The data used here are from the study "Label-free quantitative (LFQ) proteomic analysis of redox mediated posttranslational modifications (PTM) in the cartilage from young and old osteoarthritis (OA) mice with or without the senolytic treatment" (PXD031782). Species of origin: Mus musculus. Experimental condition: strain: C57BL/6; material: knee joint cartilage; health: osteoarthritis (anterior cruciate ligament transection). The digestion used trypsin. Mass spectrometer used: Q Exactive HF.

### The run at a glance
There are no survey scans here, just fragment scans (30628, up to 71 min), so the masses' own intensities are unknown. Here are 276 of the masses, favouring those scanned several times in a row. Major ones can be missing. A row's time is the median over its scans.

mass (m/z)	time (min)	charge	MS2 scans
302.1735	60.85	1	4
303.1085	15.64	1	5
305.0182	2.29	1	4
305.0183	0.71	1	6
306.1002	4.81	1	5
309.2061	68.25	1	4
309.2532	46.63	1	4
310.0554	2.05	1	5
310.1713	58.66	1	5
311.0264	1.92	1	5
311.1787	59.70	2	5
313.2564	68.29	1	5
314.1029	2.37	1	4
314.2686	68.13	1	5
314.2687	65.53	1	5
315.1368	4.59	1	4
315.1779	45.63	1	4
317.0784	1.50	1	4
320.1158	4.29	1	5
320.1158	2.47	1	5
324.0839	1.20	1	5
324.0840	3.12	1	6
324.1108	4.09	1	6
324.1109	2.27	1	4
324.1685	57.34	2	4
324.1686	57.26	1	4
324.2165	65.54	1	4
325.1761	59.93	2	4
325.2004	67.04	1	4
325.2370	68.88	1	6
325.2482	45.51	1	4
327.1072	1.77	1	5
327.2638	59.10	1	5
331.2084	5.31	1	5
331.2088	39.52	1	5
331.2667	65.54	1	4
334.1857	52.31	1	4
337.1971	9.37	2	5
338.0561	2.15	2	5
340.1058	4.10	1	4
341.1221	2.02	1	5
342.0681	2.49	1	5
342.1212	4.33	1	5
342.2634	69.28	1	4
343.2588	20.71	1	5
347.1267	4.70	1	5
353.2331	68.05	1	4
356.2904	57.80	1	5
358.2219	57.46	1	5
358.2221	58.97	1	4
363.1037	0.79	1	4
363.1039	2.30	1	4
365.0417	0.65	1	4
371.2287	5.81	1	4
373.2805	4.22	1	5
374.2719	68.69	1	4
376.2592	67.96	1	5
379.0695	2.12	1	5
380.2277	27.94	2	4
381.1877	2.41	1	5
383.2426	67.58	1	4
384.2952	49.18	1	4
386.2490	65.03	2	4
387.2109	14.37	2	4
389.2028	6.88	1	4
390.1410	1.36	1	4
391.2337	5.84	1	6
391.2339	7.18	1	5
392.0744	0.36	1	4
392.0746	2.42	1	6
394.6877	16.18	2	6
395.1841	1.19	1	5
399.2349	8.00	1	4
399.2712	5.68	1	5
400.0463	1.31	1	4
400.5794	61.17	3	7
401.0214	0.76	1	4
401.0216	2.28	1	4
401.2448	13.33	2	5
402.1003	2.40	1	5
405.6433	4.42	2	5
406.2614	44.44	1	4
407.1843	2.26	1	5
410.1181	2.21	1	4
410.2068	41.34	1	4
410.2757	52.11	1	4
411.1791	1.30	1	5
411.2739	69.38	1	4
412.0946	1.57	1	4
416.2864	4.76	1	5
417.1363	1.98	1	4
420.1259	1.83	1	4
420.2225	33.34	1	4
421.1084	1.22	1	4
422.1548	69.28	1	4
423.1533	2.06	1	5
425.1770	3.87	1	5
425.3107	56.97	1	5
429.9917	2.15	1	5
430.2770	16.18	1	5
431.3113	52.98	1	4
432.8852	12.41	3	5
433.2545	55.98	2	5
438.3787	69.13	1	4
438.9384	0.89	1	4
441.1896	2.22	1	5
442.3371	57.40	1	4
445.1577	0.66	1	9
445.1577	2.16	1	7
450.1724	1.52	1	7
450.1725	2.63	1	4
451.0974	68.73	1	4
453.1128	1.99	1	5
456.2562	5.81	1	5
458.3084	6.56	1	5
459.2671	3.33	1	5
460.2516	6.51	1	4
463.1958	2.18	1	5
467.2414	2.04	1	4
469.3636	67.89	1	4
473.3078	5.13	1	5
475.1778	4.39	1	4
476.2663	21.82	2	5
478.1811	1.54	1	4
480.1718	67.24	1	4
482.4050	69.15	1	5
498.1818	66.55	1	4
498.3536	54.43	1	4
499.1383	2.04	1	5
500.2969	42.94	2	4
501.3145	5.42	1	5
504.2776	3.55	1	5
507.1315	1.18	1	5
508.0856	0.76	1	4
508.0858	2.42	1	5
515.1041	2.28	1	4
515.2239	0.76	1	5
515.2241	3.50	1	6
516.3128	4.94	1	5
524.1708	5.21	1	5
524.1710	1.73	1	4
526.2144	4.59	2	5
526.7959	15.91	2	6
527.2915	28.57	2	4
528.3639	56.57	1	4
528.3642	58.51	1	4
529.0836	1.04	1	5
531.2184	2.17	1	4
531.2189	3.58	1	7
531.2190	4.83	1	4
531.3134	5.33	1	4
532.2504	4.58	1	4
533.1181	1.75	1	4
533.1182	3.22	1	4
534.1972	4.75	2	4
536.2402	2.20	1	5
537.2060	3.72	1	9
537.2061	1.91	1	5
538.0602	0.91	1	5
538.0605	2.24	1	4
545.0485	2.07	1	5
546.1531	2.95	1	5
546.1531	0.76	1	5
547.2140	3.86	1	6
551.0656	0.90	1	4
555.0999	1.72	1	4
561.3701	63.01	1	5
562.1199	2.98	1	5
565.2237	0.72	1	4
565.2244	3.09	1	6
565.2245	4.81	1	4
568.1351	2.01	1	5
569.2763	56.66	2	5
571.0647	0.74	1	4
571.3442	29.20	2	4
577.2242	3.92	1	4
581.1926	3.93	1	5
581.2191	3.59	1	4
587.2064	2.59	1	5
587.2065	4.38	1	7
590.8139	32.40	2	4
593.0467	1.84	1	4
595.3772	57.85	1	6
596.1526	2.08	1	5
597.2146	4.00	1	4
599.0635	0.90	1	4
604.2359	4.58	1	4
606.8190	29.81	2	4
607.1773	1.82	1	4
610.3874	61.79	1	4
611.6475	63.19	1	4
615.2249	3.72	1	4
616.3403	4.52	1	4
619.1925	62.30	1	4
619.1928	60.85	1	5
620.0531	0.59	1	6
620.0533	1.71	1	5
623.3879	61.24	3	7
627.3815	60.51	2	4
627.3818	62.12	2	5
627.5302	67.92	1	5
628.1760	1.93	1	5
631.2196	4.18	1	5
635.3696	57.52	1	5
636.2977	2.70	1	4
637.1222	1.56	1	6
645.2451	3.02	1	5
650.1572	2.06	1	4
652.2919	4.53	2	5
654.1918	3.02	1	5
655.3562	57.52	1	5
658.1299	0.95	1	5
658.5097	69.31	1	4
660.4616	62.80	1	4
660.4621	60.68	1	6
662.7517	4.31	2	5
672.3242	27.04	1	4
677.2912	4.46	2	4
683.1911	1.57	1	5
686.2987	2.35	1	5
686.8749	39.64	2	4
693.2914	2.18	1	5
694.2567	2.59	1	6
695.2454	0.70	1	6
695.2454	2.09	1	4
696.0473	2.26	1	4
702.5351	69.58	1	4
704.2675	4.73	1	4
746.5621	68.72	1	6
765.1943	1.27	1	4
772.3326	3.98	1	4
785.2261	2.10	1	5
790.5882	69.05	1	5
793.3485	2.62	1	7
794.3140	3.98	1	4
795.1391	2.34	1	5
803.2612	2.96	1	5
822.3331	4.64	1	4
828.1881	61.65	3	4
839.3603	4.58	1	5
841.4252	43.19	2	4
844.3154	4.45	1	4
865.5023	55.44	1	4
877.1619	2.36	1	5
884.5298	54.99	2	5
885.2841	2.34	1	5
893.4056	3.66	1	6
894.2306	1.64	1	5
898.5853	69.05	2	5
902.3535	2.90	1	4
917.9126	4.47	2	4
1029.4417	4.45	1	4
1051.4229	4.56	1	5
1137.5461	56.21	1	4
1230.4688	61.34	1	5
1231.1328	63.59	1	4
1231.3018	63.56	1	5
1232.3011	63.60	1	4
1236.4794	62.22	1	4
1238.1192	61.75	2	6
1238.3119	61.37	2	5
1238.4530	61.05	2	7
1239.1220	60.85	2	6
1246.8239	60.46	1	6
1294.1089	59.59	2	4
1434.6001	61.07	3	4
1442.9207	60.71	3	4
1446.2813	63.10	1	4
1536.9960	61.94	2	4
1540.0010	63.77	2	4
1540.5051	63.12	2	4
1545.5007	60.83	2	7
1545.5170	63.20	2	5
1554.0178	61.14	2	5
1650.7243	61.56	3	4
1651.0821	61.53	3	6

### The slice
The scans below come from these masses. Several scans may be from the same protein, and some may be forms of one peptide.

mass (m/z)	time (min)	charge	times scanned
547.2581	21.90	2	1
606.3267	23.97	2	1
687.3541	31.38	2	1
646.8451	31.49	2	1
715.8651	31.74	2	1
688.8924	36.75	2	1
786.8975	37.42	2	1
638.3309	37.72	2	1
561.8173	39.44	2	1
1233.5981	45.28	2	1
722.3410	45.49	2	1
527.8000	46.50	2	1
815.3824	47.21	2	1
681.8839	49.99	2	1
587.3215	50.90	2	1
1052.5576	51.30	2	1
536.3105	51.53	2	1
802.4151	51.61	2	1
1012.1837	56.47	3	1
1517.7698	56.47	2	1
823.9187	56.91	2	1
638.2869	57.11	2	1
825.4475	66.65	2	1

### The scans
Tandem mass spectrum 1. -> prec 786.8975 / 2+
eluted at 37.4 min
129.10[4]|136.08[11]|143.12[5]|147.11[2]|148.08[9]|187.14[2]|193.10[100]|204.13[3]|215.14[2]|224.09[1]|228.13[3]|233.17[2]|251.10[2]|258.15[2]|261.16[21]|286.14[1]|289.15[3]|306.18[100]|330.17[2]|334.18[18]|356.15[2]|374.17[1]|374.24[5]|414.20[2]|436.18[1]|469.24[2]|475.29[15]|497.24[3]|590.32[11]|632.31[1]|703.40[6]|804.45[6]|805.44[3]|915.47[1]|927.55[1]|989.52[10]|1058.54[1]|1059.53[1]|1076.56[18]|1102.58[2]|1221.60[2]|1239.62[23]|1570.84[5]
Interpretation: [Carbamidomethyl]-YLYSGQTLDTLGGK [leaning]
Fragment matches: 193.10 a1; 306.18 a2; 1239.62 y12; 261.16 y3; 334.18 b2; 1076.56 y11; 475.29 y5; 590.32 y6; 136.08 immonium Y; 989.52 y10; 804.45 y8; 703.40 y7; 374.24 y4; 129.10 y1-H2O; 204.13 y2; 497.24 b3; 228.13 internal LGG; 251.10 internal YS; 1221.60 y12-H2O; 469.24 a3; 147.11 y1; 215.14 internal TL; 187.14 internal TL-CO; 330.17 internal TLD; 915.47 y9-NH3; 1058.54 y11-H2O; 374.17 internal SGQT; 436.18 internal YSGQ; 1059.53 y11-NH3

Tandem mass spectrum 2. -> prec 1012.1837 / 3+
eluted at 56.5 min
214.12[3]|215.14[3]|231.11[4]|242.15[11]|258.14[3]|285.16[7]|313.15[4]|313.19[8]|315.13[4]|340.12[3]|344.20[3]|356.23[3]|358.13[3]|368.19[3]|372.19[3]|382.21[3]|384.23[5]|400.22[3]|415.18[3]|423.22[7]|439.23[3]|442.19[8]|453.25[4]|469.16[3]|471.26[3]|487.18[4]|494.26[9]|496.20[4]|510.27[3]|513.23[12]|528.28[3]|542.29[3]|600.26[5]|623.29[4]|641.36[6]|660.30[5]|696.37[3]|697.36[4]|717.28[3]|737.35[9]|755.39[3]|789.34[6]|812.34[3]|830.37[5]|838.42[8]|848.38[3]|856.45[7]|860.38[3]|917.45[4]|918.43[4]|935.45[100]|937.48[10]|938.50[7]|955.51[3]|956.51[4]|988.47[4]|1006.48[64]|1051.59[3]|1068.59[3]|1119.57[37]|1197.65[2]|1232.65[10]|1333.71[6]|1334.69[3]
Interpretation: AAVAASGLNTVLEGDGQFTLLAPTNEAFEK [confident]
Fragment matches: 935.45 y8; 1006.48 y9; 1119.57 y10; 513.23 internal PTNEA; 242.15 b3; 1232.65 y11; 737.35 y6; 494.26 y4; 313.19 b4; 442.19 internal PTNE; 938.50 b11-NH3; 423.22 y3; 285.16 internal GLN; 856.45 b10; 1333.71 y12; 641.36 b8; 384.23 b5; 660.30 internal PTNEAF; 315.13 internal NEA; 917.45 y8-H2O; 988.47 y9-H2O; 313.15 internal PTN; 918.43 y8-NH3; 453.25 b6-H2O; 955.51 b11; 358.13 internal GDGQ; 528.28 b7; 415.18 internal LEGD; 215.14 internal TL; 471.26 b6; 372.19 internal SGLN; 258.14 y2-H2O; 510.27 b7-H2O; 356.23 a5; 1051.59 b12-NH3; 1197.65 b13

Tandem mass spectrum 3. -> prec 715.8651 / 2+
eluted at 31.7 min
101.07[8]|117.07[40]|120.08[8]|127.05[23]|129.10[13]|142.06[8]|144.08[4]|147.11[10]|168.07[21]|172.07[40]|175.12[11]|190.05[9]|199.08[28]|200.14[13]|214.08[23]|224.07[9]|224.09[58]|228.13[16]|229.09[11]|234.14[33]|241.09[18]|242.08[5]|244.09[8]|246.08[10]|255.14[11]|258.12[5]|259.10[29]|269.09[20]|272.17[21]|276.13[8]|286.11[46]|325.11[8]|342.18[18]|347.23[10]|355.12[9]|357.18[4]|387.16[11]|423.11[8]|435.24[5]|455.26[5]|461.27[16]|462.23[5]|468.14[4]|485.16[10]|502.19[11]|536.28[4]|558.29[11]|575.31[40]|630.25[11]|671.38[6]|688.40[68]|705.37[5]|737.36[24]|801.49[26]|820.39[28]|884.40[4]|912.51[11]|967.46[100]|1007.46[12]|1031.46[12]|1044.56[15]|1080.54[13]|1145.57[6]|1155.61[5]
Interpretation: [Carbamidomethyl]-SNQDQILNNLSK [leaning]
Fragment matches: 688.40 y6; 117.07 a1; 575.31 y5; 234.14 y2; 259.10 b2; 801.49 y7; 241.09 b2-H2O; 342.18 internal LNN; 461.27 y4; 1044.56 y9; 129.10 y1-H2O; 502.19 b4; 630.25 b5; 558.29 y5-NH3; 387.16 b3; 912.51 y8-NH3; 485.16 b4-NH3; 347.23 y3; 147.11 y1; 101.07 immonium Q; 671.38 y6-NH3; 1155.61 y10-NH3; 242.08 b2-NH3; 455.26 internal ILNN; 357.18 internal DQI

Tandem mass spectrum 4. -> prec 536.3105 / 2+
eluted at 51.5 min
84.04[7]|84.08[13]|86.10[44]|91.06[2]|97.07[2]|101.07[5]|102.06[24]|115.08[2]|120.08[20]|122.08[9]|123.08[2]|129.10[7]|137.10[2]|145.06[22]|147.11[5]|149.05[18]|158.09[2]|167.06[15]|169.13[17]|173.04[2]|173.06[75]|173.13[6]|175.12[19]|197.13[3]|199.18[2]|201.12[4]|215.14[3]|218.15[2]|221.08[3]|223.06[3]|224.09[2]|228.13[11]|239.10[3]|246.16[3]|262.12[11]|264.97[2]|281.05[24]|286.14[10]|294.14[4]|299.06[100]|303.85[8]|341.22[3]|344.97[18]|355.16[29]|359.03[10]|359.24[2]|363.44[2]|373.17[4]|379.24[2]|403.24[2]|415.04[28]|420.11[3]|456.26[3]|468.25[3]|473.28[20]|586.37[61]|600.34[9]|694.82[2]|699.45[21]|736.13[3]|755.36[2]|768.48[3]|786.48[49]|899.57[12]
Interpretation: [Carbamyl]-EISILNIAR [fairly confident]
Fragment matches: 173.06 b1; 586.37 y5; 786.48 y7; 86.10 immonium L/I; 355.16 b3-H2O; 102.06 immonium E; 145.06 a1; 699.45 y6; 473.28 y4; 175.12 y1; 899.57 y8; 228.13 internal LN; 286.14 b2; 84.04 immonium E-H2O; 173.13 internal IS-CO; 373.17 b3; 201.12 internal IS; 246.16 y2; 341.22 internal ILN; 468.25 b4-H2O; 456.26 y4-NH3; 359.24 y3; 158.09 y1-NH3

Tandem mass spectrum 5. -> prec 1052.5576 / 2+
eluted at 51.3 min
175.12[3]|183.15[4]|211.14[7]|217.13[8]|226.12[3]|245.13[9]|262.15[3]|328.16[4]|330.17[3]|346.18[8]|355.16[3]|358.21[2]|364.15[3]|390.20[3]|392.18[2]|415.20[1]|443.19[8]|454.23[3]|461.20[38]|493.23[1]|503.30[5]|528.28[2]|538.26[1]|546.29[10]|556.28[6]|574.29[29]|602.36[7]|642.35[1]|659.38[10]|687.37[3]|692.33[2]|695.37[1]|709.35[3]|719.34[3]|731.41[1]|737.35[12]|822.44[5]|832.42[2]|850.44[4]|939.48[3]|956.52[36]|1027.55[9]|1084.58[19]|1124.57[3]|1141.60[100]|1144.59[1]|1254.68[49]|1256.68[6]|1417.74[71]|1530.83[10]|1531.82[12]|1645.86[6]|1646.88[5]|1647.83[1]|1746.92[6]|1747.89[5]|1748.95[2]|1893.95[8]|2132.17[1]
Interpretation: IPFTDIYIGGAPQEVLQSR [confident]
Fragment matches: 1141.60 y11; 1417.74 y13; 1254.68 y12; 461.20 internal PFTD; 956.52 y8; 574.29 b5; 1084.58 y10; 737.35 internal PFTDIY; 659.38 a6; 546.29 a5; 1530.83 y14; 245.13 y2-NH3; 1027.55 y9; 346.18 internal PFT; 1893.95 y17; 602.36 y5; 211.14 b2; 556.28 b5-H2O; 1746.92 y16; 1645.86 y15; 822.44 a7; 503.30 y4; 183.15 a2; 850.44 b7; 328.16 internal PFT-H2O; 390.20 y3; 262.15 y2; 355.16 internal PQE; 687.37 b6; 454.23 internal PQEV; 364.15 internal FTD; 330.17 internal TDI; 175.12 y1; 1124.57 y11-NH3; 226.12 internal PQ; 939.48 y8-NH3; 358.21 b3; 832.42 b7-H2O; 392.18 internal DIY; 695.37 internal PQEVLQ; 493.23 internal TDIY; 731.41 y6

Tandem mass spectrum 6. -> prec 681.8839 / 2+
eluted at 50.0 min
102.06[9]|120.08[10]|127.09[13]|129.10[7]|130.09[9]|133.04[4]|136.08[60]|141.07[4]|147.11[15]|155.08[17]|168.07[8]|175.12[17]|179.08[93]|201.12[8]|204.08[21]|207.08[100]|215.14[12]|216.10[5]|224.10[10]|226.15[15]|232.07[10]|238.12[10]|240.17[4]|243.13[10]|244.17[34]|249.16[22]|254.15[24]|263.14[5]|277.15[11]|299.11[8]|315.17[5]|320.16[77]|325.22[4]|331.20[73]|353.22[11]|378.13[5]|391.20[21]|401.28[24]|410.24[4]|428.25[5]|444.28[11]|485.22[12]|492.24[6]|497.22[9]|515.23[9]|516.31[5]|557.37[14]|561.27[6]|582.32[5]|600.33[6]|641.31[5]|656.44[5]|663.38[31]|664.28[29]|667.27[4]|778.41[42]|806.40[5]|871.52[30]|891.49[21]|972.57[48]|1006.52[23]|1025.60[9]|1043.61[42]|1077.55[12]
Interpretation: [Carbamyl]-YLATSQVLLSPK [fairly confident]
Fragment matches: 207.08 b1; 179.08 a1; 320.16 b2; 331.20 y3; 136.08 immonium Y; 972.57 y9; 778.41 a7; 1043.61 y10; 244.17 y2; 871.52 y8; 391.20 b3; 147.11 y1; 226.15 y2-H2O; 557.37 y5; 444.28 y4; 1025.60 y10-H2O; 130.09 y1-NH3; 201.12 internal LS; 129.10 y1-H2O; 561.27 b5-H2O; 492.24 b4; 656.44 y6; 806.40 b7; 428.25 internal SQVL; 315.17 internal SQV; 216.10 internal SQ

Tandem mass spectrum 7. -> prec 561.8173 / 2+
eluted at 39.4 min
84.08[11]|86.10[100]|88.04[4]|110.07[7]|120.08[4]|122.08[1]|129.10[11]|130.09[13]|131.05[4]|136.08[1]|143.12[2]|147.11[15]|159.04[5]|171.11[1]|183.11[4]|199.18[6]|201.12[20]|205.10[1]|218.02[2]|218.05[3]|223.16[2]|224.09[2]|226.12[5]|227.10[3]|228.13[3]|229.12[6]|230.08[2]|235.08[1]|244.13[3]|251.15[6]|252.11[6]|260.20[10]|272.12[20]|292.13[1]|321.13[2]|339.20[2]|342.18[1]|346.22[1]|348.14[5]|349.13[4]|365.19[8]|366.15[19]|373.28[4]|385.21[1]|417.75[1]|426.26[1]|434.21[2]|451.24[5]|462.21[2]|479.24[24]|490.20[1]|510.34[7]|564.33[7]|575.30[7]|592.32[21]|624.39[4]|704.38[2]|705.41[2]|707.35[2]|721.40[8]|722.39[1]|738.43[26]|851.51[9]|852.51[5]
Interpretation: [Carbamyl]-DLLNNHILK [fairly confident]
Fragment matches: 86.10 immonium L/I; 738.43 y6; 479.24 internal LNNH; 272.12 b2; 366.15 internal NNH; 147.11 y1; 130.09 y1-NH3; 84.08 immonium K-NH3; 129.10 y1-H2O; 260.20 y2; 851.51 y7; 365.19 internal NHI; 721.40 y6-NH3; 110.07 immonium H; 510.34 y4; 251.15 internal HI; 252.11 internal NH; 159.04 b1; 131.05 a1; 624.39 y5; 88.04 immonium D; 373.28 y3; 244.13 a2; 228.13 internal LN; 223.16 internal HI-CO; 426.26 y7²⁺; 385.21 b3; 417.75 y7-NH3²⁺; 342.18 internal LNN

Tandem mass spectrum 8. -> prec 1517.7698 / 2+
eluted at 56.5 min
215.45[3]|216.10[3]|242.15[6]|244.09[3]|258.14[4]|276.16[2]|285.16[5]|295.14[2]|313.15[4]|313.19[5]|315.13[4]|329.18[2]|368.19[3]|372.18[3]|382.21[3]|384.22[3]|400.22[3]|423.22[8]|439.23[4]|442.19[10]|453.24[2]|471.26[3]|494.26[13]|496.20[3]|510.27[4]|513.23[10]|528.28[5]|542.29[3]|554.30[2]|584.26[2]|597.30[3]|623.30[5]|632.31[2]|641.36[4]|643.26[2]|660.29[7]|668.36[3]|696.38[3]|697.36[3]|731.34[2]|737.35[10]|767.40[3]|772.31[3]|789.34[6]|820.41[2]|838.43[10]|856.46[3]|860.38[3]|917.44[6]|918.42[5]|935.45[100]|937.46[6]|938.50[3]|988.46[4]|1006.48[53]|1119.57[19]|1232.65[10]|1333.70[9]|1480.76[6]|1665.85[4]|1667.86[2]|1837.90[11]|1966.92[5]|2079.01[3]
The same neutral mass as scan 2, in a different charge state and at about the same time. Recurring here: scan 2's y3, y4, y6, y8, y9, y10, y11 and y12.
Interpretation: AAVAASGLNTVLEGDGQFTLLAPTNEAFEK [confident]
Fragment matches: 935.45 y8; 1006.48 y9; 1119.57 y10; 494.26 y4; 1837.90 y17; 513.23 internal PTNEA; 1232.65 y11; 737.35 y6; 442.19 internal PTNE; 1333.70 y12; 423.22 y3; 660.29 internal PTNEAF; 1480.76 y13; 917.44 y8-H2O; 242.15 b3; 528.28 b7; 313.19 b4; 285.16 internal GLN; 1966.92 y18; 918.42 y8-NH3; 315.13 internal NEA; 1665.85 y15; 641.36 b8; 988.46 y9-H2O; 258.14 y2-H2O; 510.27 b7-H2O; 313.15 internal PTN; 216.10 internal NT; 938.50 b11-NH3; 384.22 b5; 471.26 b6; 244.09 internal NE; 453.24 b6-H2O; 329.18 internal LNT; 276.16 y2; 295.14 internal PTN-H2O

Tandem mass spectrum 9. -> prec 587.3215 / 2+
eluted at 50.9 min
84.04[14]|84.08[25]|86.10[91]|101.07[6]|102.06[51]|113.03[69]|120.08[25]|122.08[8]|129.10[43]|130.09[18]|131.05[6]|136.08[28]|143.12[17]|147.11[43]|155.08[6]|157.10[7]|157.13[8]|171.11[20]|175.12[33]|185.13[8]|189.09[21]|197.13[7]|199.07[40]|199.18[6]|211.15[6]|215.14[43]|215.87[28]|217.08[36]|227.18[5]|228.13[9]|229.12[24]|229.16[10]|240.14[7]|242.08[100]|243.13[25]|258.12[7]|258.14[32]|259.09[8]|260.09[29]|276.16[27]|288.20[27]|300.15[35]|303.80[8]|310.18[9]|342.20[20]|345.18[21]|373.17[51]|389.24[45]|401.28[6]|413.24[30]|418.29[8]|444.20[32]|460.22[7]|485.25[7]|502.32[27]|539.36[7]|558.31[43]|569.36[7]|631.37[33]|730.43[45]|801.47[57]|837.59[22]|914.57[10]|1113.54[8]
Interpretation: [Carbamyl]-SELAVEILEK [fairly confident]
Fragment matches: 242.08 b2-H2O; 86.10 immonium L/I; 801.47 y7; 102.06 immonium E; 373.17 b3; 730.43 y6; 389.24 y3; 215.14 internal EL-CO; 129.10 y1-H2O; 147.11 y1; 300.15 internal AVE; 631.37 y5; 444.20 b4; 258.14 y2-H2O; 413.24 internal ELAV; 260.09 b2; 276.16 y2; 502.32 y4; 243.13 internal EL; 84.08 immonium K-NH3; 229.12 internal VE; 345.18 a3; 342.20 internal VEI; 171.11 internal AV; 130.09 y1-NH3; 143.12 internal AV-CO; 84.04 immonium E-H2O; 914.57 y8; 157.13 internal LA-CO; 185.13 internal LA; 131.05 b1; 199.18 internal IL-CO; 227.18 internal IL

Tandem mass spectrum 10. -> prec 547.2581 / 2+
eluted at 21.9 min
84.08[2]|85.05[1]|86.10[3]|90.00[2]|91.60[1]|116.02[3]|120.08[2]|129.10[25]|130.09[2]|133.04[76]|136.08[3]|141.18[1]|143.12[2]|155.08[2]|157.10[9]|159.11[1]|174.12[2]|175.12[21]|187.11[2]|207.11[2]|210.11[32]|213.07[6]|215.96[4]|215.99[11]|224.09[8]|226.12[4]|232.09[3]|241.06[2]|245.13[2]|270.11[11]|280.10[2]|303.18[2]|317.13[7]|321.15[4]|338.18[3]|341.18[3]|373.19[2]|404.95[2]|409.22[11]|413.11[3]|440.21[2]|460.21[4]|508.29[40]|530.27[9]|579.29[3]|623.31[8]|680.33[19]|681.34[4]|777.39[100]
Interpretation: GVC[Carbamidomethyl]PGDVAYR [confident]
Fragment matches: 777.39 y7; 133.04 immonium C(cam); 508.29 y4; 129.10 a2; 175.12 y1; 680.33 y6; 409.22 y3; 270.11 internal PGD; 157.10 b2; 623.31 y5; 317.13 b3; 460.21 y8-H2O²⁺; 321.15 y2-NH3; 338.18 y2; 136.08 immonium Y; 440.21 internal PGDVA; 155.08 internal PG

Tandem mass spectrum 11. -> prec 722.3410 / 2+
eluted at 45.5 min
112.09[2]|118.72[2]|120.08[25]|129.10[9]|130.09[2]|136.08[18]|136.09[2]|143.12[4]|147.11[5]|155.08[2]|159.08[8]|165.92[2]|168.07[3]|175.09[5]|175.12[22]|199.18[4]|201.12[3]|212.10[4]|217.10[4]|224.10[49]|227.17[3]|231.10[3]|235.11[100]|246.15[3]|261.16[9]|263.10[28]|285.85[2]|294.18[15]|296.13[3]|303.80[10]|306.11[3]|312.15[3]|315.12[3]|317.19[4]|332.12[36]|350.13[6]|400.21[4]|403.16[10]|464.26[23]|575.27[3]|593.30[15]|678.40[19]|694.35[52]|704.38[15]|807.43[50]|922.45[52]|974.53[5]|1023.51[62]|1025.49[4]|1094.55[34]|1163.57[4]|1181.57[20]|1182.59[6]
Interpretation: DFSATDLTEFAAR [confident]
Fragment matches: 235.11 a2; 1023.51 y9; 694.35 y6; 922.45 y8; 807.43 y7; 332.12 b3-H2O; 1094.55 y10; 263.10 b2; 120.08 immonium F; 464.26 y4; 175.12 y1; 1181.57 y11; 593.30 y5; 403.16 b4-H2O; 159.08 internal SA; 350.13 b3; 1163.57 y11-H2O; 317.19 y3; 246.15 y2; 231.10 internal TE; 112.09 immonium R-NH3

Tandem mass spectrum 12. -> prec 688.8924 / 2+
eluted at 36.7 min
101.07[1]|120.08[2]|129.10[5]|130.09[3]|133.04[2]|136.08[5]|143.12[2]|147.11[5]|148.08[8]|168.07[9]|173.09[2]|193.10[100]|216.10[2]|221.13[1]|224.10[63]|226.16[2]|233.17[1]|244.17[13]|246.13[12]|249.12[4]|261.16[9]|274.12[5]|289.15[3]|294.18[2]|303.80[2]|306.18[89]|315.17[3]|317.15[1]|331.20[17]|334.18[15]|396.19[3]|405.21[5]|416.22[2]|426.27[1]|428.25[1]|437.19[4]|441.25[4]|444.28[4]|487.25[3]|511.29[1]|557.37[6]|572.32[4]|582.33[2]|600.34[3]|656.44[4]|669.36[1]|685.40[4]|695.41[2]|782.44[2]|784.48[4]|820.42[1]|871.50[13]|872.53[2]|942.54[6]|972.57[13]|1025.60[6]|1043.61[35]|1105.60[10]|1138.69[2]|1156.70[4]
Compared with scan 6, the neutral mass is about 14.02 Da heavier. Recurring here: that scan's y1, y2, y3, y4, y5, y6, y9 and y10. Moved by the same mass: scan 6's b2 to 334.18, b3 to 405.21, b7 to 820.42.
Interpretation: [Carbamidomethyl]-YLATSQVLLSPK [fairly confident]
Fragment matches: 193.10 a1; 306.18 a2; 1043.61 y10; 331.20 y3; 334.18 b2; 244.17 y2; 972.57 y9; 1025.60 y10-H2O; 557.37 y5; 129.10 y1-H2O; 147.11 y1; 405.21 b3; 136.08 immonium Y; 656.44 y6; 1156.70 y11; 444.28 y4; 315.17 internal SQV; 130.09 y1-NH3; 216.10 internal SQ; 416.22 internal TSQV; 226.16 y2-H2O; 173.09 internal AT; 1138.69 y11-H2O; 428.25 internal SQVL; 317.15 internal TSQ; 820.42 b7; 426.27 y4-H2O; 101.07 immonium Q

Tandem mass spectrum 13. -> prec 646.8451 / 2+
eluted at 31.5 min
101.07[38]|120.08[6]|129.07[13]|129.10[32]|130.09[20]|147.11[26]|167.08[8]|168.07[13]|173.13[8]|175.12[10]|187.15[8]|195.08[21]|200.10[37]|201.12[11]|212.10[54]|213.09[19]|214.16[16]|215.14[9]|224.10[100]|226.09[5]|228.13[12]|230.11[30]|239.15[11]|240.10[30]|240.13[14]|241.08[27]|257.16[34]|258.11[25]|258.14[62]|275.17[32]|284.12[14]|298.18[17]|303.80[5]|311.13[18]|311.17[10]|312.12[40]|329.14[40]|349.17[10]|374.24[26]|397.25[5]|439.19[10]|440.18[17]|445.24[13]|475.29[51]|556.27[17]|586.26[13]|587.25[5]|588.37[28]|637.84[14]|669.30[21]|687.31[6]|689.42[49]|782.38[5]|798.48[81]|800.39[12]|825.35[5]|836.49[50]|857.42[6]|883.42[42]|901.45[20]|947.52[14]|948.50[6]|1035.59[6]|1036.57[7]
Interpretation: QEAQFTLTVQK [confident]
Fragment matches: 258.14 y2-NH3; 475.29 y4; 836.49 y7; 689.42 y6; 312.12 b3-NH3; 329.14 b3; 101.07 a1; 200.10 internal AQ; 257.16 y2-H2O; 129.10 y1-H2O; 275.17 y2; 230.11 a2; 240.10 b2-H2O; 588.37 y5; 241.08 b2-NH3; 374.24 y3; 147.11 y1; 258.11 b2; 901.45 b8-H2O; 130.09 y1-NH3; 311.13 b3-H2O; 440.18 b4-NH3; 947.52 y8-NH3; 637.84 parent-H2O²⁺; 586.26 b5-H2O; 800.39 b7-H2O; 228.13 internal VQ; 201.12 internal TV; 439.19 b4-H2O; 215.14 internal TL; 173.13 internal TV-CO; 187.15 internal TL-CO; 1035.59 y9; 120.08 immonium F; 687.31 b6-H2O

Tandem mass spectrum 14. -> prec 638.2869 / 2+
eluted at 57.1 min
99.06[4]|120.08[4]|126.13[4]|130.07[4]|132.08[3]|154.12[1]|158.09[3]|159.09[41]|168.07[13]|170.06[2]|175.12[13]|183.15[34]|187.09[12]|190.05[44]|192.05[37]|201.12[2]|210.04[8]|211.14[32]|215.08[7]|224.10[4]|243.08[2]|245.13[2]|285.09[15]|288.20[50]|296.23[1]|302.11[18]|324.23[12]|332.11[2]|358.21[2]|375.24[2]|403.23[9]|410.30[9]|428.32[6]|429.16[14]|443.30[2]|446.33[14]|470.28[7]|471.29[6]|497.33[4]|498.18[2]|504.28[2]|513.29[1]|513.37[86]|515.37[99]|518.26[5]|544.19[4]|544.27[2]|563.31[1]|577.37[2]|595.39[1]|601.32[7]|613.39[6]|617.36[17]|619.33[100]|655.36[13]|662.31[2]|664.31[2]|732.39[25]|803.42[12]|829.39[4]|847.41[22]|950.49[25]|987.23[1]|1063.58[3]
Interpretation: C[Pyro-carbamidomethyl]VWDLTDDLR [leaning]
Fragment matches: 288.20 y2; 159.09 immonium W; 732.39 y6; 847.41 y7; 429.16 b3; 175.12 y1; 403.23 y3; 215.08 a2; 518.26 y4; 544.19 b4; 158.09 y1-NH3; 332.11 internal TDD; 243.08 b2

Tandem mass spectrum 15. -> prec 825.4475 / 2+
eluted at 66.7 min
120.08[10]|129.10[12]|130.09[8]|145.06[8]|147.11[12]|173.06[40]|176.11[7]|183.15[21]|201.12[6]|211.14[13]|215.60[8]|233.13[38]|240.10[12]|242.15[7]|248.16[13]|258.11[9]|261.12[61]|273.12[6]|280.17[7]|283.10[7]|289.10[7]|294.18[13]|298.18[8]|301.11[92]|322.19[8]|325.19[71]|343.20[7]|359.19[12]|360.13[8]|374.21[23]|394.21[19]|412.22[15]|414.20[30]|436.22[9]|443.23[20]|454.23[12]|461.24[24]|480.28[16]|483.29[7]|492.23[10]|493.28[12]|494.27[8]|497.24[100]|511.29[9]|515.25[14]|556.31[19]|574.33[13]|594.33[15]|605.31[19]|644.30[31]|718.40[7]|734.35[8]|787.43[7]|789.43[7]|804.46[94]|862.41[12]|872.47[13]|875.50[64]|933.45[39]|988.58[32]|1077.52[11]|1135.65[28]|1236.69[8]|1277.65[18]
Interpretation: [Carbamyl]-EQLTFLAPLNSVFK [fairly confident]
Fragment matches: 497.24 b4-H2O; 804.46 y7; 301.11 b2; 325.19 internal PLN; 875.50 y8; 173.06 b1; 988.58 y9; 644.30 b5-H2O; 414.20 b3; 1135.65 y10; 183.15 internal PL-CO; 480.28 y4; 412.22 internal PLNS; 594.33 y5; 515.25 b4; 294.18 y2; 211.14 internal PL; 129.10 y1-H2O; 147.11 y1; 120.08 immonium F; 511.29 internal PLNSV; 1236.69 y11; 130.09 y1-NH3; 145.06 a1; 283.10 b2-H2O; 343.20 internal QLT; 242.15 internal QL; 787.43 y7-NH3; 273.12 a2

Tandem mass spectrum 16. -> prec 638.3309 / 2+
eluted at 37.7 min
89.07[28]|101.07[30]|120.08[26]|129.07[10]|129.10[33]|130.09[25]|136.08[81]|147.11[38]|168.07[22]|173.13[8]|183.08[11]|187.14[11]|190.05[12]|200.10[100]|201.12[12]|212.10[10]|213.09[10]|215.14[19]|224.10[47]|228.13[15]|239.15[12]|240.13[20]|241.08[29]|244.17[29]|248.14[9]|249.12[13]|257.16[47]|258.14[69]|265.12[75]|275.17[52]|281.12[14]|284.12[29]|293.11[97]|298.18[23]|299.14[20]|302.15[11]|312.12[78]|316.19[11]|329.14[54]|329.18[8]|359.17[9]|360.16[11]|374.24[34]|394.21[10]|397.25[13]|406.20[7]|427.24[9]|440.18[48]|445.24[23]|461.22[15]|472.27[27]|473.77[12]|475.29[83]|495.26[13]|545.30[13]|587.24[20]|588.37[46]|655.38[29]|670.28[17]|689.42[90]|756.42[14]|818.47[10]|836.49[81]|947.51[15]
Relative to scan 13, the neutral mass is about 17.03 Da lighter. Shared peaks include scan 13's y1, y2, y3, y4, y5, y6 and y7. Moved by the same mass: that scan's b2 to 241.08, b3 to 312.12.
Interpretation: [Gln->pyro-Glu]-QEAQFTLTVQK [confident]
Fragment matches: 200.10 internal AQ; 689.42 y6; 475.29 y4; 836.49 y7; 312.12 b3; 258.14 y2-NH3; 329.14 internal EAQ; 275.17 y2; 440.18 b4; 257.16 y2-H2O; 588.37 y5; 147.11 y1; 374.24 y3; 129.10 y1-H2O; 101.07 immonium Q; 241.08 b2; 284.12 a3; 120.08 immonium F; 130.09 y1-NH3; 298.18 internal TLT-H2O; 587.24 b5; 215.14 internal TL; 670.28 b6-H2O; 228.13 internal VQ; 947.51 y8-NH3; 249.12 internal FT; 201.12 internal TV; 473.77 y8-H2O²⁺; 316.19 internal TLT; 187.14 internal TL-CO; 818.47 y7-H2O; 213.09 a2; 173.13 internal TV-CO; 329.18 internal TVQ

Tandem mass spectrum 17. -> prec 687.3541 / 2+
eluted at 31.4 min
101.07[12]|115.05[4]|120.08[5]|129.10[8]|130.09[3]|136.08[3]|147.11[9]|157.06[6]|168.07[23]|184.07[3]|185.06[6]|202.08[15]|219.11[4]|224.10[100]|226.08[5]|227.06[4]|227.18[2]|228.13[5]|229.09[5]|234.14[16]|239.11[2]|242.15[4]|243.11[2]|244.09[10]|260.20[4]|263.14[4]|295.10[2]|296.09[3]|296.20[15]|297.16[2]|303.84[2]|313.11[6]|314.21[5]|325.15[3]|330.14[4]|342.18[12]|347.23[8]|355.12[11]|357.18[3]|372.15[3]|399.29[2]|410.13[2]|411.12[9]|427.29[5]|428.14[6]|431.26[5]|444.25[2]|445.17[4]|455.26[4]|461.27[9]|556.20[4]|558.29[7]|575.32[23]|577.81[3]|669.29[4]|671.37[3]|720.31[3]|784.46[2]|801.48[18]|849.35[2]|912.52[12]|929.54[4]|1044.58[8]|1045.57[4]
Interpretation: SNQDQILNNLSK [confident]
Fragment matches: 575.32 y5; 801.48 y7; 234.14 y2; 202.08 b2; 912.52 y8-NH3; 342.18 internal LNN; 101.07 immonium Q; 461.27 y4; 147.11 y1; 129.10 y1-H2O; 347.23 y3; 1044.58 y9; 558.29 y5-NH3; 313.11 b3-NH3; 185.06 b2-NH3; 428.14 b4-NH3; 455.26 internal ILNN; 556.20 b5-NH3; 669.29 b6-NH3; 330.14 b3; 929.54 y8; 445.17 b4; 130.09 y1-NH3; 372.15 internal QDQ; 357.18 internal DQI; 671.37 y6-NH3; 577.81 y10-H2O²⁺; 184.07 b2-H2O; 444.25 y4-NH3; 784.46 y7-NH3

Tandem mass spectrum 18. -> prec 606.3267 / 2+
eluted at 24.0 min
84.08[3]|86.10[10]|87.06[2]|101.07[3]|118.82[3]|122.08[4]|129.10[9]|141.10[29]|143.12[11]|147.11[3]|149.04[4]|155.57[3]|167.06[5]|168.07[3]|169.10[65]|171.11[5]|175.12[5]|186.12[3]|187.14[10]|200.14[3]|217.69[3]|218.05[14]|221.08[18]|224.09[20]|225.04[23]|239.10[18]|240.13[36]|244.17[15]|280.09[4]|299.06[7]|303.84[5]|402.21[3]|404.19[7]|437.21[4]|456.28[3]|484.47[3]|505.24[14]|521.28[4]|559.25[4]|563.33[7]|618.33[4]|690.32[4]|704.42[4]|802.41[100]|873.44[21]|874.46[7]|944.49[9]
Interpretation: VAPAAPSITC[Carbamidomethyl]PK [confident]
Fragment matches: 802.41 y7; 240.13 internal APA; 873.44 y8; 244.17 y2; 505.24 y4; 143.12 a2; 86.10 immonium L/I; 129.10 y1-H2O; 944.49 y9; 404.19 y3; 171.11 b2; 618.33 y5; 521.28 y10²⁺; 147.11 y1; 84.08 immonium K-NH3

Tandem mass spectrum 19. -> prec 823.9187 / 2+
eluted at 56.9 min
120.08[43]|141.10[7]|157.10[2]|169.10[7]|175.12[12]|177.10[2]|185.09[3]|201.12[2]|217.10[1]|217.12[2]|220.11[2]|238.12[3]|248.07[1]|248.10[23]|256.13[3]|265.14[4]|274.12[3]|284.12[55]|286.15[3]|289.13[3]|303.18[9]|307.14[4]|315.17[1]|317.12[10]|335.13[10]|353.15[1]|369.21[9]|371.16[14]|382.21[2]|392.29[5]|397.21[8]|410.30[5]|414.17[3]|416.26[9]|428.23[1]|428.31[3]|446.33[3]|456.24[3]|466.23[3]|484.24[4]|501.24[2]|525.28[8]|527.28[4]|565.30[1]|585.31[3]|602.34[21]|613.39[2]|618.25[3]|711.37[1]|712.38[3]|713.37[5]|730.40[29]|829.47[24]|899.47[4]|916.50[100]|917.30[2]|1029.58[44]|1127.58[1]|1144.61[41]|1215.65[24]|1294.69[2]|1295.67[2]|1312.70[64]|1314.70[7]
Interpretation: [Carbamyl]-GFSPADISVQWLQR [fairly confident]
Fragment matches: 916.50 y7; 1312.70 y11; 284.12 internal PAD; 1029.58 y8; 120.08 immonium F; 1144.61 y9; 730.40 y5; 829.47 y6; 1215.65 y10; 248.10 b2; 602.34 y4; 371.16 internal SPAD; 175.12 y1; 317.12 b3-H2O; 335.13 b3; 303.18 y2; 416.26 y3; 397.21 internal PADI; 141.10 internal PA-CO; 169.10 internal PA; 713.37 y5-NH3; 899.47 y7-NH3; 484.24 internal PADIS; 307.14 a3; 256.13 internal SPA; 238.12 internal SPA-H2O; 185.09 internal SP; 585.31 y4-NH3; 618.25 b6; 286.15 y2-NH3; 414.17 b4-H2O; 201.12 internal IS; 220.11 a2; 157.10 internal SP-CO; 1295.67 y11-NH3; 1294.69 y11-H2O; 501.24 internal SVQW; 1127.58 y9-NH3; 428.23 internal QWL; 315.17 internal SVQ

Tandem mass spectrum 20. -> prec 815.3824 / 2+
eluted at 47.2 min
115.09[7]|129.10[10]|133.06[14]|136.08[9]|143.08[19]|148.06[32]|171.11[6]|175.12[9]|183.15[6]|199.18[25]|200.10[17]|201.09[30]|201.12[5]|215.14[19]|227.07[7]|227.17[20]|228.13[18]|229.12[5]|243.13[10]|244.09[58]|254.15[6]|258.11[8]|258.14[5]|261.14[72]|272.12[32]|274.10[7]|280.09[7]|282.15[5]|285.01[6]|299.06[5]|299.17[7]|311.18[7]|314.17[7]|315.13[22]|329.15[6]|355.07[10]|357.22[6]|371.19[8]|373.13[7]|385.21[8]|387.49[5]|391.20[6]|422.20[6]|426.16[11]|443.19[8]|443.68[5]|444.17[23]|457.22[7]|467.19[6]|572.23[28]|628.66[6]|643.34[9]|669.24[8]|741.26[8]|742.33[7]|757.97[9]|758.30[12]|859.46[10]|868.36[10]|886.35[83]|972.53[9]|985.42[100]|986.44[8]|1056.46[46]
Interpretation: DQAQEDAQVAAEILE [confident]
Fragment matches: 985.42 b9; 886.35 b8; 261.14 y2; 244.09 b2; 1056.46 b10; 148.06 y1; 272.12 internal AAE; 201.09 internal AE; 572.23 b5; 199.18 internal IL-CO; 444.17 internal AQED; 315.13 b3; 227.17 internal IL; 143.08 internal AA; 228.13 internal QV; 200.10 internal QA; 758.30 b7; 426.16 b4-NH3; 243.13 y2-H2O; 385.21 internal AAEI; 371.19 internal VAAE; 443.19 b4; 741.26 b7-NH3; 299.17 internal AQV; 115.09 internal AA-CO; 314.17 internal AEI; 373.13 internal QED; 227.07 b2-NH3; 171.11 internal VA; 329.15 internal AQE

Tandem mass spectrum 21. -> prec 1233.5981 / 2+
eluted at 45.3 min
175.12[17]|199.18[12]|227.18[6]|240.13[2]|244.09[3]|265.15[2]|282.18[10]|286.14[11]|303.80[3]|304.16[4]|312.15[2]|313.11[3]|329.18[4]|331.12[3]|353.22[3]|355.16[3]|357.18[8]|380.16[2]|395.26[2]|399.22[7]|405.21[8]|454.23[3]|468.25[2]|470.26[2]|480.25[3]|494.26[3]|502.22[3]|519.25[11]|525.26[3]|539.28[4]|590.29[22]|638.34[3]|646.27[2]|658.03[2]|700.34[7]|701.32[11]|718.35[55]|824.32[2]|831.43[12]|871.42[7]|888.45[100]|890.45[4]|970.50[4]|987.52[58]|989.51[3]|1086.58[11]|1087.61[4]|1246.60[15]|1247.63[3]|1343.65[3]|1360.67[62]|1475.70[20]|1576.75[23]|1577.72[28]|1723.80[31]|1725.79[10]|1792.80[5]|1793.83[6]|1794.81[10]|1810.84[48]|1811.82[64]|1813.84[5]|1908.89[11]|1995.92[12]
Interpretation: LLGDASVSFTDNC[Carbamidomethyl]VVGIQANTER [confident]
Fragment matches: 888.45 y8; 1360.67 y12; 987.52 y9; 718.35 y6; 1810.84 y16; 1723.80 y15; 1576.75 y14; 590.29 y5; 1475.70 y13; 175.12 y1; 1246.60 y11; 831.43 y7; 199.18 a2; 701.32 y6-NH3; 1086.58 y10; 286.14 internal LGD; 519.25 y4; 357.18 internal LGDA; 405.21 y3; 700.34 y6-H2O; 399.22 b4; 871.42 y8-NH3; 227.18 b2; 1793.83 y16-NH3; 1792.80 y16-H2O; 890.45 b9; 539.28 b6-H2O; 970.50 y9-NH3; 304.16 y2; 1343.65 y12-NH3; 244.09 internal GDA; 502.22 y4-NH3; 638.34 b7-H2O; 313.11 internal TDN-H2O; 331.12 internal TDN; 470.26 b5

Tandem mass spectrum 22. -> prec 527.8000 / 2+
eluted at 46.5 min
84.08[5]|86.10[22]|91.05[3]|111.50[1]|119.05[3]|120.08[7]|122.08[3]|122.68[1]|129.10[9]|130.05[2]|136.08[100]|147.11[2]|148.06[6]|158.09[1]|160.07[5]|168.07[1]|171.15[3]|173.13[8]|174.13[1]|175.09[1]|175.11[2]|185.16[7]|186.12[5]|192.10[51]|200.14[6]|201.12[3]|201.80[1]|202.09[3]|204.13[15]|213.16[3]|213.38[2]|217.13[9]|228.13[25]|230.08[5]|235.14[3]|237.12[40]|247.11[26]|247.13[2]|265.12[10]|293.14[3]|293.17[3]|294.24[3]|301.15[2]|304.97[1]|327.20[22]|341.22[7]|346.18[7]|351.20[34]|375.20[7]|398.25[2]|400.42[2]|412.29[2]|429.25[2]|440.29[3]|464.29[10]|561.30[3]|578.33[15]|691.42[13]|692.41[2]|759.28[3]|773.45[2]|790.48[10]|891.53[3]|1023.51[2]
Interpretation: YTVINLFGK [confident]
Fragment matches: 136.08 immonium Y; 237.12 a2; 351.20 y3; 247.11 b2-H2O; 228.13 internal IN; 327.20 internal VIN; 86.10 immonium L/I; 204.13 y2; 578.33 y5; 691.42 y6; 464.29 y4; 265.12 b2; 790.48 y7; 129.10 y1-H2O; 173.13 internal TV-CO; 375.20 internal NLF; 346.18 b3-H2O; 120.08 immonium F; 185.16 internal VI-CO; 341.22 internal INL; 200.14 internal IN-CO; 186.12 y2-H2O; 84.08 immonium K-NH3; 213.16 internal VI; 440.29 internal VINL; 561.30 y5-NH3; 891.53 y8; 201.12 internal TV; 147.11 y1; 773.45 y7-NH3

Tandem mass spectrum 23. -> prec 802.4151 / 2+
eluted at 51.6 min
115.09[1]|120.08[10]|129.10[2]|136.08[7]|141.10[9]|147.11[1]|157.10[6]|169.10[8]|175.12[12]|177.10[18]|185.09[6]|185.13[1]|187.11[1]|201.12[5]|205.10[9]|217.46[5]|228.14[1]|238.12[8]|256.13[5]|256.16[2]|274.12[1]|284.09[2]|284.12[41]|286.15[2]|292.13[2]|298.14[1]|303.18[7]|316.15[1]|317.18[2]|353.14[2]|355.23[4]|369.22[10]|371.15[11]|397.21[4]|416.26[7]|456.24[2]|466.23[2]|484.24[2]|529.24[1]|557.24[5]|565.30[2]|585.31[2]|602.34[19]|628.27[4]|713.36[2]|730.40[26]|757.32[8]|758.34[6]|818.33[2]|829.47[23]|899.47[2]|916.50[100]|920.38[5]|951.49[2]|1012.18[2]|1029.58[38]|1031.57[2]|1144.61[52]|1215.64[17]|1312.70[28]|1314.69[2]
Against scan 19, this peptide measures about 43.01 Da lighter. The peaks in common include scan 19's y4, y5, y6, y7, y8, y9, y10 and y11. Shifted by that mass: that scan's b2 to 205.10, b3 to 292.13.
Interpretation: GFSPADISVQWLQR [confident]
Fragment matches: 916.50 y7; 1144.61 y9; 284.12 internal PAD; 1029.58 y8; 1312.70 y11; 730.40 y5; 829.47 y6; 602.34 y4; 177.10 a2; 1215.64 y10; 175.12 y1; 371.15 internal SPAD; 120.08 immonium F; 205.10 b2; 141.10 internal PA-CO; 238.12 internal SPA-H2O; 169.10 internal PA; 303.18 y2; 416.26 y3; 185.09 internal SP; 157.10 internal SP-CO; 557.24 b6-H2O; 201.12 internal IS; 256.13 internal SPA; 397.21 internal PADI; 484.24 internal PADIS; 292.13 b3; 713.36 y5-NH3; 286.15 y2-NH3; 585.31 y4-NH3; 899.47 y7-NH3; 316.15 internal DIS; 298.14 internal DIS-H2O; 228.14 internal VQ; 187.11 internal SV; 274.12 b3-H2O

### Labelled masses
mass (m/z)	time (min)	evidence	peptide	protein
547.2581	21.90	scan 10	GVC[Carbamidomethyl]PGDVAYR	Col11a2
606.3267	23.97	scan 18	VAPAAPSITC[Carbamidomethyl]PK	Pcolce
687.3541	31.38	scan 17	SNQDQILNNLSK	Pcolce
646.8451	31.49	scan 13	QEAQFTLTVQK	Ttn
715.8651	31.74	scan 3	[Carbamidomethyl]-SNQDQILNNLSK (uncertain)	Pcolce, if the peptide is right
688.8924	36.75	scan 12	[Carbamidomethyl]-YLATSQVLLSPK	Ighm
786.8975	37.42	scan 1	[Carbamidomethyl]-YLYSGQTLDTLGGK (uncertain)	Tgfbi, if the peptide is right
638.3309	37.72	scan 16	[Gln->pyro-Glu]-QEAQFTLTVQK	Ttn
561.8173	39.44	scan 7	[Carbamyl]-DLLNNHILK	Tgfbi
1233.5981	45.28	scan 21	LLGDASVSFTDNC[Carbamidomethyl]VVGIQANTER	Fh
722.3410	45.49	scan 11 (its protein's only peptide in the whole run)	DFSATDLTEFAAR	Acaa2 (rests on one peptide)
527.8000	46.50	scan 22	YTVINLFGK	Ttn
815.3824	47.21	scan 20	DQAQEDAQVAAEILE	Anxa6
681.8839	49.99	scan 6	[Carbamyl]-YLATSQVLLSPK	Ighm
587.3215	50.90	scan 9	[Carbamyl]-SELAVEILEK	Myom1
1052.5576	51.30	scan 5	IPFTDIYIGGAPQEVLQSR	Lama4
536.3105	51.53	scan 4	[Carbamyl]-EISILNIAR	Ttn
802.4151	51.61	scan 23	GFSPADISVQWLQR	Ighm
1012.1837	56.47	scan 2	AAVAASGLNTVLEGDGQFTLLAPTNEAFEK	Tgfbi
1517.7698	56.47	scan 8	AAVAASGLNTVLEGDGQFTLLAPTNEAFEK	Tgfbi
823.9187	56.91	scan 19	[Carbamyl]-GFSPADISVQWLQR	Ighm
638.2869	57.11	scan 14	C[Pyro-carbamidomethyl]VWDLTDDLR (uncertain)	Lama4, if the peptide is right
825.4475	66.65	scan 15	[Carbamyl]-EQLTFLAPLNSVFK	Tgfbi

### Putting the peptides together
- Scans 2, 7, 8 and 15: 3 peptides of Transforming growth factor-beta-induced protein ig-h3 (Tgfbi, P82198). These scans cover residues 258-287, 305-313 and 408-421 of its 683 residues. Scan 1 may belong here too.
- Scans 4, 13, 16 and 22: 3 peptides of Titin (Ttn, A2ASS6). These scans cover residues 32968-32976, 33084-33092 and 34431-34441 of its 35213 residues.
- Scans 6, 12, 19 and 23: 2 peptides of Immunoglobulin heavy constant mu (Ighm, P01872). These scans cover residues 65-76 and 356-369 of its 454 residues.
- Scans 17 and 18: 2 peptides of Procollagen C-endopeptidase enhancer 1 (Pcolce, Q61398). These scans cover residues 332-343 and 446-457 of its 468 residues. Scan 3 may belong here too.